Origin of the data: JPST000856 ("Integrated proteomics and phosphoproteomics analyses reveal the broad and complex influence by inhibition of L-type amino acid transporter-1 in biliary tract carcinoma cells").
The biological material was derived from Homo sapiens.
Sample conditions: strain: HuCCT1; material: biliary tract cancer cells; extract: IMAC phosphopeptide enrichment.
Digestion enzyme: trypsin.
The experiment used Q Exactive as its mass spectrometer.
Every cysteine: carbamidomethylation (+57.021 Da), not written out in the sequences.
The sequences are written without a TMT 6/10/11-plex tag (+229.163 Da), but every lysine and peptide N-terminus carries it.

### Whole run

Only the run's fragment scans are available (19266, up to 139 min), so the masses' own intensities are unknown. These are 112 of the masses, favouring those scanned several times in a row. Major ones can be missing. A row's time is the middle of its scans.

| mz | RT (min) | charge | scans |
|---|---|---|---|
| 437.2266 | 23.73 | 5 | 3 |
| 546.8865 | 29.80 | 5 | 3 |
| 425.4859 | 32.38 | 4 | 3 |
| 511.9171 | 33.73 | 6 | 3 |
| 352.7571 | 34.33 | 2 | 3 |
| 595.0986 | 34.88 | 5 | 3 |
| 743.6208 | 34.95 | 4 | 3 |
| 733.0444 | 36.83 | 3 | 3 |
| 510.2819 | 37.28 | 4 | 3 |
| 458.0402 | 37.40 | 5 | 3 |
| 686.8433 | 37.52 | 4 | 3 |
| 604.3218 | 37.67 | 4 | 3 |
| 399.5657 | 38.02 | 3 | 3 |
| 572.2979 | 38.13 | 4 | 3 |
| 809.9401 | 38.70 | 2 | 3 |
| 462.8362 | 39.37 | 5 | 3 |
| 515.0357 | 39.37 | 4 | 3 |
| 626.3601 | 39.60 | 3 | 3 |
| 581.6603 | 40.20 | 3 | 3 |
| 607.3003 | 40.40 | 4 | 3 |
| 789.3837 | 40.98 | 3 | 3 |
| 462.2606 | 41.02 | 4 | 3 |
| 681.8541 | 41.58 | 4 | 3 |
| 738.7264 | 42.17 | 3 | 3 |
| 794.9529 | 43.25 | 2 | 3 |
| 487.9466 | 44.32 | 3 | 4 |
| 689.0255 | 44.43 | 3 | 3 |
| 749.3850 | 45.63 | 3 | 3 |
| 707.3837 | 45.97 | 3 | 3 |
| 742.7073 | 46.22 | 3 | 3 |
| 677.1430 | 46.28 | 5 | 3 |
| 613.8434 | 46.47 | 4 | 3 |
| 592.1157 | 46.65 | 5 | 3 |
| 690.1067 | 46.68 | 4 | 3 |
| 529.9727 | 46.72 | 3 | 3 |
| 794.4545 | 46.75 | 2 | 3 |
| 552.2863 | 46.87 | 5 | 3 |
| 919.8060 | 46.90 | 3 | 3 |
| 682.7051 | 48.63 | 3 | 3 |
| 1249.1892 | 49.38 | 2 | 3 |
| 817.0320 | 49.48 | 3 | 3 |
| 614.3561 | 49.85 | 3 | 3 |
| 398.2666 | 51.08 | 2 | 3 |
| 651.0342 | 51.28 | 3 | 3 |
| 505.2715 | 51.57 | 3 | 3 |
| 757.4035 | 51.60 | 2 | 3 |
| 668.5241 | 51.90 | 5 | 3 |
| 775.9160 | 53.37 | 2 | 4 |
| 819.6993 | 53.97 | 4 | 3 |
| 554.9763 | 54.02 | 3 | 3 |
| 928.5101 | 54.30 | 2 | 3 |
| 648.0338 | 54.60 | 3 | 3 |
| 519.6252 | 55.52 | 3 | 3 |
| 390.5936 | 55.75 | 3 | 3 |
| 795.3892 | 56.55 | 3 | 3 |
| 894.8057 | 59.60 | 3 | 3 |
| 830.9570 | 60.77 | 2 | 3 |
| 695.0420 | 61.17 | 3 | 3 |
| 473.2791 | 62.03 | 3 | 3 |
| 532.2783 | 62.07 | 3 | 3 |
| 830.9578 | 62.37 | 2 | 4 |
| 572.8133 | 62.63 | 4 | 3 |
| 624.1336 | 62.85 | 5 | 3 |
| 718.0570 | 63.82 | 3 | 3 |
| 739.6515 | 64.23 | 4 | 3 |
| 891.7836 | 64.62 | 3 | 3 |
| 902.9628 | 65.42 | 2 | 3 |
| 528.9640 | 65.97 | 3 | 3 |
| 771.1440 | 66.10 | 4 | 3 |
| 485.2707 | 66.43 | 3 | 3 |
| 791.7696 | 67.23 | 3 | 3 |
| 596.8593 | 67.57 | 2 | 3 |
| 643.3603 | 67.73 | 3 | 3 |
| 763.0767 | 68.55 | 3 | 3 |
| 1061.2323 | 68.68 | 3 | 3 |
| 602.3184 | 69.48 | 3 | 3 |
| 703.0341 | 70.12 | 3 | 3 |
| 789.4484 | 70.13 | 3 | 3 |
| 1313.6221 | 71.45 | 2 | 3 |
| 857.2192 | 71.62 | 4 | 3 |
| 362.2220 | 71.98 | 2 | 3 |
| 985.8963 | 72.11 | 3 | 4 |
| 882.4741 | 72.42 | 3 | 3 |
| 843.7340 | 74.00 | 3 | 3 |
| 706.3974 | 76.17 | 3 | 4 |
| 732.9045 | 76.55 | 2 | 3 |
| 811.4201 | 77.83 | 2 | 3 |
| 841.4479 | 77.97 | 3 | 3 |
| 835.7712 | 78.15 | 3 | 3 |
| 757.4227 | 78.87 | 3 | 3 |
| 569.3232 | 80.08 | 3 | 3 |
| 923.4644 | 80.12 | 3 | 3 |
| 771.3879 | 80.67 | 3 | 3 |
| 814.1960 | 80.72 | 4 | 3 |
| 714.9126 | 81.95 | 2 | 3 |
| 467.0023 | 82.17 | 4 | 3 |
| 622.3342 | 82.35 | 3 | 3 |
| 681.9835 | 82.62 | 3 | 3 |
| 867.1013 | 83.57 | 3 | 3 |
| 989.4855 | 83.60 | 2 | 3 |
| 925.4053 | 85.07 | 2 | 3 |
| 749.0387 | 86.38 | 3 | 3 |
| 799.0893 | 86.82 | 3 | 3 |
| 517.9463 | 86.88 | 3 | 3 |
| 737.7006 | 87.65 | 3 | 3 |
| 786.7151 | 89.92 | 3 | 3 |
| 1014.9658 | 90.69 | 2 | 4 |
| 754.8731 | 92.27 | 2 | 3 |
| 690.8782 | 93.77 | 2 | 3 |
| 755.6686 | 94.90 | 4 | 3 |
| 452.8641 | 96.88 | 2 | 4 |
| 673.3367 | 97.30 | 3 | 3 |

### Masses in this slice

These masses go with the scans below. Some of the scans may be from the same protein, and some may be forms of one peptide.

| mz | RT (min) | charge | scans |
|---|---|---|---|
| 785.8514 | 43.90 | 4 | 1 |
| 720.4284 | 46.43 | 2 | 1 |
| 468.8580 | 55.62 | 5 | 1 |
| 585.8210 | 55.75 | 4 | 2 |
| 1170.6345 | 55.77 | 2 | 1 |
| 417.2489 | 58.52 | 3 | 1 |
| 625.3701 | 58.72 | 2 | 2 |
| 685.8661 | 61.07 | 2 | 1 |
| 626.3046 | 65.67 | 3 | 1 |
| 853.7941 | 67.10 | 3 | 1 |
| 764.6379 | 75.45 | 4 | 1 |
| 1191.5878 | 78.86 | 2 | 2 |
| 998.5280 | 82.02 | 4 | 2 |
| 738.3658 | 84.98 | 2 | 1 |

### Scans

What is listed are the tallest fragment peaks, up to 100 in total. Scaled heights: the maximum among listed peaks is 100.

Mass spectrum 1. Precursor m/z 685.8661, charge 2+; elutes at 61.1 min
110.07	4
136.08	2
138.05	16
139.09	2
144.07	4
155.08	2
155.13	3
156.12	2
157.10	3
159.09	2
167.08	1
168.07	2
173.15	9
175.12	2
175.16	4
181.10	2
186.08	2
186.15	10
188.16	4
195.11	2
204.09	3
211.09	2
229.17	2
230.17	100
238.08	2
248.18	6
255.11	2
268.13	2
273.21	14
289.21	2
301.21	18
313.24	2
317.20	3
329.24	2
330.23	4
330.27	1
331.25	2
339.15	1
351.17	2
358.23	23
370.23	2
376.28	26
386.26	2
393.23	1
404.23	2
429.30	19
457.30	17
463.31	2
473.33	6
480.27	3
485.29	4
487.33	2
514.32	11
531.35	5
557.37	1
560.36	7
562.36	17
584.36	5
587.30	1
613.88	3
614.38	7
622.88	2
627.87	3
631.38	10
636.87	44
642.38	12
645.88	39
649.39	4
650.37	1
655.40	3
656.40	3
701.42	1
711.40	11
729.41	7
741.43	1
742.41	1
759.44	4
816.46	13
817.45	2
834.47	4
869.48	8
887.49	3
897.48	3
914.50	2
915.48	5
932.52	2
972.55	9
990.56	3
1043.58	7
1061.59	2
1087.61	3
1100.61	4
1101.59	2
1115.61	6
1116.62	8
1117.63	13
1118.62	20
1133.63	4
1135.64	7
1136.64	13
Peak labels:
ion	m/z
y1	376.28
y2	562.36
b1	301.21
b2	358.23
b3	457.30
b4	514.32
b5	642.38
y3-H3PO4	631.38
y4-H3PO4	759.44
y5-H3PO4	816.46
y7-H3PO4	972.55
b6-H3PO4	711.40
b7-H3PO4	897.48
a1	273.21
a2	330.23
a3	429.30
a5	614.38
precursor-H3PO4++	636.87
imm(W)	159.09
whole tag	230.17
Potential peptides:
1. AGVGQS(+79.97)WK	high

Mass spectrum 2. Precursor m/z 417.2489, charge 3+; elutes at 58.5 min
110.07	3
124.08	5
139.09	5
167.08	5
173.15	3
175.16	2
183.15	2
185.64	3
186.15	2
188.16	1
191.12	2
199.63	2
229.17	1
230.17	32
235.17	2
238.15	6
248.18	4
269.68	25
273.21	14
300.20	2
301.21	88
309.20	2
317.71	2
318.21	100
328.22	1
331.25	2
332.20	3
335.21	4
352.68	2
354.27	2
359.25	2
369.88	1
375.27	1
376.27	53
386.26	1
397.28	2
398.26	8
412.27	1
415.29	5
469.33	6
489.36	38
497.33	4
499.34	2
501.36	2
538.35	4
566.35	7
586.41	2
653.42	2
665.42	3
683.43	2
Peak labels:
ion	m/z
y1	376.27
y2	489.36
y3	586.41
b1	301.21
b2	398.26
b3	497.33
y1-NH3	359.25
y4-H3PO4++	328.22
b4-H3PO4	566.35
a1	273.21
a3	469.33
whole tag	230.17
Potential peptides:
1. APVS(+79.97)PLK	high

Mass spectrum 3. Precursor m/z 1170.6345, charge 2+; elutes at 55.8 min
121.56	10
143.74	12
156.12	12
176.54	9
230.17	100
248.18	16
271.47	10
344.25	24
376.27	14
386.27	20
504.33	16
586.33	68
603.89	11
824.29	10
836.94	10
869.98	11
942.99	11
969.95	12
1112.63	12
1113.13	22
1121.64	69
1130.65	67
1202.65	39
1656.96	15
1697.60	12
Peak labels:
ion	m/z
y1	376.27
y2	504.33
y8	1202.65
y10	1656.96
b1	386.27
b3-H3PO4	586.33
b11-H3PO4++	869.98
precursor-H3PO4++	1121.64
whole tag	230.17
Potential peptides:
1. RMS(+79.97)PKPELTEEQK	fairly high

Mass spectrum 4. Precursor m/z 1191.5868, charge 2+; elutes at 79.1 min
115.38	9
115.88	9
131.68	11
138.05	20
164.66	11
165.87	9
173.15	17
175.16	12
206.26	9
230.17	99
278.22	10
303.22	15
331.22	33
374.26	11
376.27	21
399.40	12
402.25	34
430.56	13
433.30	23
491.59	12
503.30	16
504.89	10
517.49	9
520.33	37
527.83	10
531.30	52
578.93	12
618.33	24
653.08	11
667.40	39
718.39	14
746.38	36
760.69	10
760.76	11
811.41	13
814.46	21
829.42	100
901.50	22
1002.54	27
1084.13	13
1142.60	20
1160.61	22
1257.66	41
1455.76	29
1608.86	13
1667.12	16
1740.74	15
Peak labels:
ion	m/z
y1	376.27
y2	433.30
y3	520.33
y4	667.40
y5	814.46
y6	901.50
y7	1002.54
y9	1160.61
y10	1257.66
y12	1455.76
b1	331.22
b2	402.25
b3	531.30
b4	618.33
b5	746.38
b6-H3PO4	829.42
a1	303.22
a2	374.26
a3	503.30
a5	718.39
precursor-H3PO4++	1142.60
whole tag	230.17
Potential peptides:
1. TAESQT(+79.97)PTPSATSFFSGK	high

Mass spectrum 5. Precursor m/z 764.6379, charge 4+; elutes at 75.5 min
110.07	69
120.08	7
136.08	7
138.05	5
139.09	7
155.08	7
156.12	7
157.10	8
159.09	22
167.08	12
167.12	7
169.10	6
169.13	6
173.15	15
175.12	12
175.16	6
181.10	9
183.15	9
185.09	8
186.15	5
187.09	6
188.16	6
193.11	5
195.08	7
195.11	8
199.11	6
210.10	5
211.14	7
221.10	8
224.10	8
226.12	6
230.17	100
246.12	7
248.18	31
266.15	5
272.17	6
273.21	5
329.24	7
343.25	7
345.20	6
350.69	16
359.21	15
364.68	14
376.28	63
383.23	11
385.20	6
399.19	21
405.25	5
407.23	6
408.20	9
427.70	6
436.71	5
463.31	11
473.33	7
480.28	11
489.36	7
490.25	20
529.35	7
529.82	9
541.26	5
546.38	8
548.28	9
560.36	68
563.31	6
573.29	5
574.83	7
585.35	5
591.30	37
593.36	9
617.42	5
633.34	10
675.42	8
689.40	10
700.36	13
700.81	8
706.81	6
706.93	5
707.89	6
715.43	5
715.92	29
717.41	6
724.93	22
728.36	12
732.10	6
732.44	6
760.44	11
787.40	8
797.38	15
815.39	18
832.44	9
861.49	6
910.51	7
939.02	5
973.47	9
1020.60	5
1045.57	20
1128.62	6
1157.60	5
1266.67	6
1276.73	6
Peak labels:
ion	m/z
y1	376.28
y2	463.31
y3	560.36
y4	689.40
y5	760.44
y6	861.49
y8	1045.57
b1	359.21
b2	490.25
b3	591.30
b4	728.36
b4++	364.68
b5	815.39
b5++	408.20
y3-NH3++	272.17
y9-H3PO4	1128.62
y10-H3PO4++	633.34
b3-H2O	573.29
b5-H2O	797.38
b5-H2O++	399.19
a3	563.31
a4	700.36
a5	787.40
int PS-CO	157.10
int PS-H2O	167.08
int PP-CO	167.12
int PL-CO	183.15
int PS	185.09
int PP	195.11
int PL	211.14
int PLTA	383.23
int PPPL	405.25
int PPLTA	480.28
int PPLTAI	593.36
imm(H)	110.07
imm(W)	159.09
whole tag	230.17
Potential peptides:
1. EMTHSWPPPLTAIHT(+79.97)PSTAEPSK selected as M+2	fairly high

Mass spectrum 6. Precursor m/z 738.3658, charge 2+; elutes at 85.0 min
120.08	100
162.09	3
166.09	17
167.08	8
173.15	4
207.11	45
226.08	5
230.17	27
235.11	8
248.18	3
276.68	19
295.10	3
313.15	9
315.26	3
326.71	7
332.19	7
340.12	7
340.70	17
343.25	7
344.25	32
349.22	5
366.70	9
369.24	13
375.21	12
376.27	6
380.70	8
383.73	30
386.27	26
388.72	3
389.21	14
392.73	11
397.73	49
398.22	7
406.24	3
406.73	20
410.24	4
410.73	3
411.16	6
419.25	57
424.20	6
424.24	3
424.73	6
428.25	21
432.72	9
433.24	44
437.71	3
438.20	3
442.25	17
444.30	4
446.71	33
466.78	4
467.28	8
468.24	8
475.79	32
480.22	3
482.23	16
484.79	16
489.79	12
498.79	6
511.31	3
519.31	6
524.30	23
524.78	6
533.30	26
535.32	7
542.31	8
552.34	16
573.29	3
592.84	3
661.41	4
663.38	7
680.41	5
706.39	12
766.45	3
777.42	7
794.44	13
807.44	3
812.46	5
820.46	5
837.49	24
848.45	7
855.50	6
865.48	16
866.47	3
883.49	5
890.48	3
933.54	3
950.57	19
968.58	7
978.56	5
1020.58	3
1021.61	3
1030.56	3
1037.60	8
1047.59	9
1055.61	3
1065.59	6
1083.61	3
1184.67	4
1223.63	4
Peak labels:
ion	m/z
y1	166.09
y2	313.15
b1	386.27
b5++	446.71
b6++	482.23
b3-H3PO4	552.34
b4-H3PO4	680.41
b5-H3PO4	794.44
b5-H3PO4++	397.73
b5-H2O++	437.71
b5-NH3++	438.20
b6-H3PO4	865.48
b6-H3PO4++	433.24
b7-H3PO4	978.56
b7-H3PO4++	489.79
b8-H3PO4	1065.59
b8-H3PO4++	533.30
b8-H2O++	573.29
imm(F)	120.08
whole tag	230.17
Potential peptides:
1. RPS(+79.97)QNAISFF	high

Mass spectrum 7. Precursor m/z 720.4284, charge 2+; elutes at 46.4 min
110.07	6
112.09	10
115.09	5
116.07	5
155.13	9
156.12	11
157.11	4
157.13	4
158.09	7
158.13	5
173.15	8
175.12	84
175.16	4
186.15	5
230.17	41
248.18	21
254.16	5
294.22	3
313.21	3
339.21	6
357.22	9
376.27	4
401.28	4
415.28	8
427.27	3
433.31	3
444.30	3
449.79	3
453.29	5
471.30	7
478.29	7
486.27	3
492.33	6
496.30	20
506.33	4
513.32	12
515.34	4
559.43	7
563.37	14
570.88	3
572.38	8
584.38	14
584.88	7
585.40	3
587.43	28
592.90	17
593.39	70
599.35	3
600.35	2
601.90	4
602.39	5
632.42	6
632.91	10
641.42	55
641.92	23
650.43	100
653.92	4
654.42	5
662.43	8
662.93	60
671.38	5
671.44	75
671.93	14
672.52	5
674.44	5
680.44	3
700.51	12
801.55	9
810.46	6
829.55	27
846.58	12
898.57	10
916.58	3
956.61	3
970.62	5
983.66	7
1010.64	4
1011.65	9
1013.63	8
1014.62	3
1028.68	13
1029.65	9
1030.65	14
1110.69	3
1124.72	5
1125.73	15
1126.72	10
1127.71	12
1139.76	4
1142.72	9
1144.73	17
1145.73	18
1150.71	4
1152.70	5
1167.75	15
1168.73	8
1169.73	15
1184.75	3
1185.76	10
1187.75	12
Peak labels:
ion	m/z
y1	175.12
y3	444.30
b1	587.43
b2	700.51
b3	829.55
y1-H2O	157.11
y1-NH3	158.09
y2-H2O	313.21
y3-NH3	427.27
y4-H3PO4	513.32
b4-H3PO4	898.57
b4-H3PO4++	449.79
b5-H3PO4	1011.65
b5-H3PO4++	506.33
b6-H3PO4	1167.75
b6-H3PO4++	584.38
a1	559.43
a2	672.52
a3	801.55
precursor-H3PO4++	671.44
imm(R-NH3)	112.09
whole tag	230.17
Potential peptides:
1. KLES(+79.97)LRR	medium

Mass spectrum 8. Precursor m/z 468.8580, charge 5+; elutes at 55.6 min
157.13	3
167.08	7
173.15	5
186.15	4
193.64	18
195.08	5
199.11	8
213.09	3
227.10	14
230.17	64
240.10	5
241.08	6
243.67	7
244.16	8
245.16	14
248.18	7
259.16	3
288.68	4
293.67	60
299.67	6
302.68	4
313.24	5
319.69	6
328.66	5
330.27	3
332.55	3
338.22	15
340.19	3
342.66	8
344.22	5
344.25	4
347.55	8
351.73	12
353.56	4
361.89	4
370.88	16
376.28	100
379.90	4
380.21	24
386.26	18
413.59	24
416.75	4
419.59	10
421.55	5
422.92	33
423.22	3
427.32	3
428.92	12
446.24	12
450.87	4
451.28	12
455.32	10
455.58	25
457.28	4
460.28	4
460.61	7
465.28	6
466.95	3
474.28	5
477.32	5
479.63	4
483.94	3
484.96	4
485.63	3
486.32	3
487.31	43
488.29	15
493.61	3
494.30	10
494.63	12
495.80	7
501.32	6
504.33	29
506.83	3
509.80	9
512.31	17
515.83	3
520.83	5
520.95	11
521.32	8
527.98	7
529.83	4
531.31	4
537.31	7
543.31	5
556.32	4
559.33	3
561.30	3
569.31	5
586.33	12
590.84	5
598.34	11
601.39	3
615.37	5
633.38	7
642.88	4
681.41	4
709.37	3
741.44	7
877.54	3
Peak labels:
ion	m/z
y1	376.28
y2	504.33
y3	633.38
b1++	193.64
b2++	259.16
b3++	342.66
b5+++	380.21
b7+++	455.58
y2-H2O	486.32
y2-NH3	487.31
y2-NH3++	244.16
y3-H2O	615.37
b3-H3PO4	586.33
b3-H3PO4++	293.67
b5-H3PO4++	520.83
b5-NH3++	561.30
int PEL	340.19
int PKPE	681.41
whole tag	230.17
Potential peptides:
1. RMS(+79.97)PKPELTEEQK	medium
2. RMSPKPELT(+79.97)EEQK	very low
The fragments leave the site open.

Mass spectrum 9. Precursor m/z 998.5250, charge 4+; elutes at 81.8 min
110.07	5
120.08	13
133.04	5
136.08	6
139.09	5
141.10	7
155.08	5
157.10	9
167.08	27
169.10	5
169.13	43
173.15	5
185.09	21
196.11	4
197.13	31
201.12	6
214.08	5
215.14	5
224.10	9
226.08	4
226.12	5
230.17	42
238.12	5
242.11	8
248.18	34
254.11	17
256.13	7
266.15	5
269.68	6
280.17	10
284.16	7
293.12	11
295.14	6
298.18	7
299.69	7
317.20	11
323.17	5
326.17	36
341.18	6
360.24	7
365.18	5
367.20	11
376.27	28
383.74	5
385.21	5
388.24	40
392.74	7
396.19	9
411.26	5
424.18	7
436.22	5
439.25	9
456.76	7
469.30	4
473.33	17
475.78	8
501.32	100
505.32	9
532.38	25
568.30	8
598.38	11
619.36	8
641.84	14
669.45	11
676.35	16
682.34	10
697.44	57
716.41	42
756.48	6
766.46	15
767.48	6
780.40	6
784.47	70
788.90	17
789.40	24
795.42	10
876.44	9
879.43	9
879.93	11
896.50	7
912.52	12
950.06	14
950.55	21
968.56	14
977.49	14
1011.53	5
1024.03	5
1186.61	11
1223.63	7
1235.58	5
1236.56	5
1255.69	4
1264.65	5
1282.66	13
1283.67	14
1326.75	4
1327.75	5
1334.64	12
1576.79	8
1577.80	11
Peak labels:
ion	m/z
y1	376.27
y2	532.38
y5	912.52
y5++	456.76
y9	1282.66
y9++	641.84
b1	317.20
b2	388.24
b3	501.32
b4	598.38
b5	697.44
b6	784.47
b8	968.56
b12	1326.75
y9-H2O	1264.65
y10-H3PO4++	676.35
y12-H3PO4	1576.79
y12-H3PO4++	788.90
b6-H2O	766.46
b8-H2O	950.55
a2	360.24
a3	473.33
a5	669.45
a6	756.48
int AP-CO	141.10
int PG	155.08
int SP-CO	157.10
int SP-H2O	167.08
int AP	169.10
int PV-CO	169.13
int SP	185.09
int PV	197.13
int SI	201.12
int PQ	226.12
int SAP-H2O	238.12
int SAP	256.13
int PVS-H2O	266.15
int PSI-H2O	280.17
int PVS	284.16
int PSI	298.18
int PVE	326.17
int SPSI	385.21
int PVEI	439.25
int PVEIE	568.30
int PVEIEN	682.34
imm(H)	110.07
whole tag	230.17
y12-H3PO4++ isotope	789.40
y9 isotope	1283.67
b12 isotope	1327.75
y12-H3PO4 isotope	1577.80
Potential peptides:
1. SALPVSPSISSAPVPVEIENLPQS(+79.97)PGTDQHDRK	medium
2. SALPVSPSISSAPVPVEIENLPQS(+79.97)PGTDHQDRK	very low
Two adjacent residues could be the other way round.

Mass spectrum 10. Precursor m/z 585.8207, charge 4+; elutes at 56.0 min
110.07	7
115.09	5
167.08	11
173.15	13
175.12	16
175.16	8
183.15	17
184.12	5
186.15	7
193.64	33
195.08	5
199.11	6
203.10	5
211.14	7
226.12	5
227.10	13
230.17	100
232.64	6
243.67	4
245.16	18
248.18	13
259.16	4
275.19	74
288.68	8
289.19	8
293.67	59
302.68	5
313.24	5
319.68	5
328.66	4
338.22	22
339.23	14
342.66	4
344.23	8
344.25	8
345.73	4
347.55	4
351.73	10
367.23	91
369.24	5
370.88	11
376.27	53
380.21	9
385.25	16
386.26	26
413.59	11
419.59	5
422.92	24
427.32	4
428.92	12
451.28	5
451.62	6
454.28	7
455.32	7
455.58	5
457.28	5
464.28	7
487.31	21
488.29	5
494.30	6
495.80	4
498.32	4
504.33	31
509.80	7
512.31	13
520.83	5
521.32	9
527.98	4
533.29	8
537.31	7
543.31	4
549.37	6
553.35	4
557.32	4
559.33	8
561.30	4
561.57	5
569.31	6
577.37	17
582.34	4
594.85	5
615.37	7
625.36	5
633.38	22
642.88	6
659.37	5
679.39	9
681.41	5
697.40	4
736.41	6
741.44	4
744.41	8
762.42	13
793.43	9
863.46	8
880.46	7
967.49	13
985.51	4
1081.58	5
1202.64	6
The same neutral mass as scan 3, at another charge and at about the same time. The peaks in common include that scan's y1, y2 and y8.
Peak labels:
ion	m/z
y1	376.27
y2	504.33
y3	633.38
y4	762.42
y5	863.46
y8	1202.64
b1++	193.64
b2++	259.16
b3++	342.66
b5+++	380.21
b7+++	455.58
y2-NH3	487.31
y3-H2O	615.37
y4-H2O	744.41
b3-H3PO4++	293.67
b5-H3PO4++	520.83
b5-NH3++	561.30
int PKPE	681.41
whole tag	230.17
Potential peptides:
1. RMS(+79.97)PKPELTEEQK	high

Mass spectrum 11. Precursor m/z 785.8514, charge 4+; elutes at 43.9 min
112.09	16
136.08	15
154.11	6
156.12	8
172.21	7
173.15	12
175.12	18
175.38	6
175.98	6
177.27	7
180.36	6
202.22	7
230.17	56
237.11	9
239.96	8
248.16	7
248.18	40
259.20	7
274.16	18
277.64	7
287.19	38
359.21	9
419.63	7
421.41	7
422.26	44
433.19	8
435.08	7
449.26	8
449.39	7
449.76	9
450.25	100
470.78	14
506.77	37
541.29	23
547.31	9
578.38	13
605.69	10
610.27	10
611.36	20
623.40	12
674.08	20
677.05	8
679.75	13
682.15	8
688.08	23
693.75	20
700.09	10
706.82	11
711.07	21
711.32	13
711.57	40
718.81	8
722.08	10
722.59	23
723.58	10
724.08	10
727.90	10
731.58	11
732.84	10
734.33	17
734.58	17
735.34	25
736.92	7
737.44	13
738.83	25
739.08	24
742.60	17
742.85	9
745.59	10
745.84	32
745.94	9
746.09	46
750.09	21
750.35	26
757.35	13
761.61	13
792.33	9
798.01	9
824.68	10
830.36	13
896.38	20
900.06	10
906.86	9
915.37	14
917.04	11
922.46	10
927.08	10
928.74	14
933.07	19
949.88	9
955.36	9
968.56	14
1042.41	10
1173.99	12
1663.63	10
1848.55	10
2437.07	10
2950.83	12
Peak labels: none
Potential peptides: unidentified

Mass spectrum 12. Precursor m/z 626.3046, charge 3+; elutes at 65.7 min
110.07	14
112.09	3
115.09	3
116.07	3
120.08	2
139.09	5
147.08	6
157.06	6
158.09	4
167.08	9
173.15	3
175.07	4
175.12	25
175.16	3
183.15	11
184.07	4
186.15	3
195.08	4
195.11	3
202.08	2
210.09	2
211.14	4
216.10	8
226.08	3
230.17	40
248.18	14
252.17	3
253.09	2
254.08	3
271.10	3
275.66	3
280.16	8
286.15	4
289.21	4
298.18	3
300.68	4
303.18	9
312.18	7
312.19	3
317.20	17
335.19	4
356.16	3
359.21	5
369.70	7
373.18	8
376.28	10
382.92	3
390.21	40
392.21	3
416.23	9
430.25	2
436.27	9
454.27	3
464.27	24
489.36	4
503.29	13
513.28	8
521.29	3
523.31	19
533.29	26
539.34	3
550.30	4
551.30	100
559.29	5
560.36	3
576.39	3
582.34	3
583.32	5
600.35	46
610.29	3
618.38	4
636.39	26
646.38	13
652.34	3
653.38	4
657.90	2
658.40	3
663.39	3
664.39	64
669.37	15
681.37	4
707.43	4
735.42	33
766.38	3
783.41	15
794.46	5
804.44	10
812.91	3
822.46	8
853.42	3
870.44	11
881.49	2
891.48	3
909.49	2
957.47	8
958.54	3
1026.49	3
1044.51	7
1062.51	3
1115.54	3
Peak labels:
ion	m/z
y1	175.12
y2	303.18
y3	390.21
y4	503.29
y5	600.35
y5++	300.68
b1	317.20
b2	464.27
b3	551.30
b4	664.39
b5	735.42
b6	822.46
b7	909.49
y1-NH3	158.09
y2-NH3	286.15
y3-NH3	373.18
y5-H2O	582.34
y5-NH3	583.32
y6-H3PO4	669.37
y6-H3PO4++	335.19
y7-H3PO4	783.41
y7-H3PO4++	392.21
y8-H3PO4	870.44
y9-H3PO4	957.47
y10-H3PO4	1044.51
y11-H3PO4	1115.54
b3-H2O	533.29
b4-H2O	646.38
b6-H2O	804.44
b7-H2O	891.48
a1	289.21
a2	436.27
a3	523.31
a4	636.39
a5	707.43
a6	794.46
a7	881.49
int SS-CO	147.08
int SS-H2O	157.06
int SS	175.07
int PI-CO	183.15
int SN-H2O	184.07
int SN	202.08
int PI	211.14
int SQ	216.10
int PIS-H2O	280.16
int PIS	298.18
imm(R-NH3)	112.09
imm(F)	120.08
whole tag	230.17
Potential peptides:
1. SFSLASSSNS(+79.97)PISQR	high

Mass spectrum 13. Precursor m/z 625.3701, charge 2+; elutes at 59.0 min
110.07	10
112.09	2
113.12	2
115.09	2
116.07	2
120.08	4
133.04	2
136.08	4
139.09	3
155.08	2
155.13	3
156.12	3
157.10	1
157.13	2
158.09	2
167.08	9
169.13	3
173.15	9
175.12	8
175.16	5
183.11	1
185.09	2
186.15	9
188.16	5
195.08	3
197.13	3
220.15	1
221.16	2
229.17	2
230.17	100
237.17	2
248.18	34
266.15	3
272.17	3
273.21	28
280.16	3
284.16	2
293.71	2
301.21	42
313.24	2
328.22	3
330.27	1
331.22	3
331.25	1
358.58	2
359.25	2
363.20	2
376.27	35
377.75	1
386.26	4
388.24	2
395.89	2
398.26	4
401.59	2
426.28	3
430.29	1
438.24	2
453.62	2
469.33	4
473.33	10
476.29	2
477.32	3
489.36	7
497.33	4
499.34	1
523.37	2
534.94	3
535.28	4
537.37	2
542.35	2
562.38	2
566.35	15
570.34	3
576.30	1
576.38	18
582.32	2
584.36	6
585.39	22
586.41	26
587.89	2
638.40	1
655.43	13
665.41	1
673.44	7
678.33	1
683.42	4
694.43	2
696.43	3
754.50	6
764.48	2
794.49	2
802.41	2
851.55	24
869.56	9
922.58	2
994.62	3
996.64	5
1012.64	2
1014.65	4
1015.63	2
The same neutral mass as scan 2, in a different charge state and at about the same time. The peaks in common include scan 2's b1, b2, b3, y1, y2 and y3.
Peak labels:
ion	m/z
y1	376.27
y2	489.36
y3	586.41
b1	301.21
b2	398.26
b3	497.33
y1-NH3	359.25
y4-H3PO4	655.43
y4-H3PO4++	328.22
y5-H3PO4	754.50
y5-H3PO4++	377.75
y6-H3PO4	851.55
y6-H3PO4++	426.28
b4-H3PO4	566.35
a1	273.21
a3	469.33
precursor-H3PO4++	576.38
whole tag	230.17
Potential peptides:
1. APVS(+79.97)PLK	high

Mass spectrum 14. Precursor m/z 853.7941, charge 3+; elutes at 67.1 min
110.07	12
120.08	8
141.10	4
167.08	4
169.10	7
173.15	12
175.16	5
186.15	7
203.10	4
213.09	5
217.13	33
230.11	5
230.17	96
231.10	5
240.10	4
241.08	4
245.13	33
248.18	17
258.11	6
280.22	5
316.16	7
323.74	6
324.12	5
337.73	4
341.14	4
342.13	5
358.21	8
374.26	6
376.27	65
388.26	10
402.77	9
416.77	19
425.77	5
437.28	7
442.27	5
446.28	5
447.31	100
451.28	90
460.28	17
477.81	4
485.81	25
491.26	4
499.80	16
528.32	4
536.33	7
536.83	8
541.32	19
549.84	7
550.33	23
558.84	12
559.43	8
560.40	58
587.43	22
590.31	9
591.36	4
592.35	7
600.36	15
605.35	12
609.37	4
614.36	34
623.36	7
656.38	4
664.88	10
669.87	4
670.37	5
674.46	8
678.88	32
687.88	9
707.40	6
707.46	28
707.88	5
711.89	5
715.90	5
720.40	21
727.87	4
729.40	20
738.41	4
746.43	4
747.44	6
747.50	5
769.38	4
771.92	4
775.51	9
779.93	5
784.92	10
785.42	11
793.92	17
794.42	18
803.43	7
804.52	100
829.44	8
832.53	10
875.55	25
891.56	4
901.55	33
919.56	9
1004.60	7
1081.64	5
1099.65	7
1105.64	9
Peak labels:
ion	m/z
y1	376.27
y2	447.31
y3	560.40
y4	707.46
y5	804.52
y6	875.55
b1	587.43
b2	674.46
b2++	337.73
b3	775.51
b3++	388.26
b4	832.53
b4++	416.77
b5	919.56
b5++	460.28
b8++	623.36
b9++	687.88
b5-H2O	901.55
b5-H2O++	451.28
b6-H2O++	499.80
b7-H2O	1099.65
b7-H2O++	550.33
b8-H2O++	614.36
b9-H2O++	678.88
b10-H3PO4++	729.40
b10-H2O++	769.38
a1	559.43
a5	891.56
int AP-CO	141.10
int AP	169.10
int PF-CO	217.13
int TQ	230.11
int QE-H2O	240.10
int PF	245.13
int QE	258.11
int APF	316.16
int PFI	358.21
imm(F)	120.08
whole tag	230.17
Potential peptides:
1. KSTGSPTQET(+79.97)QAPFIAK selected as M+1	fairly high

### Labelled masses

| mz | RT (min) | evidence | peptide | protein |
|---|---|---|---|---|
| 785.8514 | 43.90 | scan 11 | unlabelled | - |
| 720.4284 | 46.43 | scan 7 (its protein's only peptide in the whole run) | KLES(+79.97)LRR (uncertain) | MMGT1, if the peptide is right (rests on one peptide) |
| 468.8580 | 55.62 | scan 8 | RMS(+79.97)PKPELTEEQK (site uncertain) | CETN2 |
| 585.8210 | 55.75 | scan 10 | RMS(+79.97)PKPELTEEQK | CETN2 |
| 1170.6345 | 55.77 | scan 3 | RMS(+79.97)PKPELTEEQK | CETN2 |
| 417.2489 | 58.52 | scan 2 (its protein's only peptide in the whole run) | APVS(+79.97)PLK | RPS6KB2 (rests on one peptide) |
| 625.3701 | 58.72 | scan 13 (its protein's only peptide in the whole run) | APVS(+79.97)PLK | RPS6KB2 (rests on one peptide) |
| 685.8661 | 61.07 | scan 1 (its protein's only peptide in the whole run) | AGVGQS(+79.97)WK | F3 (rests on one peptide) |
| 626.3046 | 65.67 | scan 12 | SFSLASSSNS(+79.97)PISQR | OSBPL11 |
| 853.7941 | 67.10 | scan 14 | KSTGSPTQET(+79.97)QAPFIAK selected as M+1 | a variant or close relative of ZNF185 |
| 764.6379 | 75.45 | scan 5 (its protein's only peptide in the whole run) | EMTHSWPPPLTAIHT(+79.97)PSTAEPSK selected as M+2 | AFF1 (rests on one peptide) |
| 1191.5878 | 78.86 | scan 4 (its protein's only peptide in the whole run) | TAESQT(+79.97)PTPSATSFFSGK | ADAR (rests on one peptide) |
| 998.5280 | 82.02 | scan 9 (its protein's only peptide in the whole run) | SALPVSPSISSAPVPVEIENLPQS(+79.97)PGTDQHDRK (uncertain) | EPB41L5, if the peptide is right (rests on one peptide) |
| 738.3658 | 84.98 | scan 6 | RPS(+79.97)QNAISFF | OSBPL11 |

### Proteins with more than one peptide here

- Scans 6 and 12: 2 peptides of Oxysterol-binding protein-related protein 11 (OSBPL11, Q9BXB4). These scans cover residues 172-196 of its 747 residues.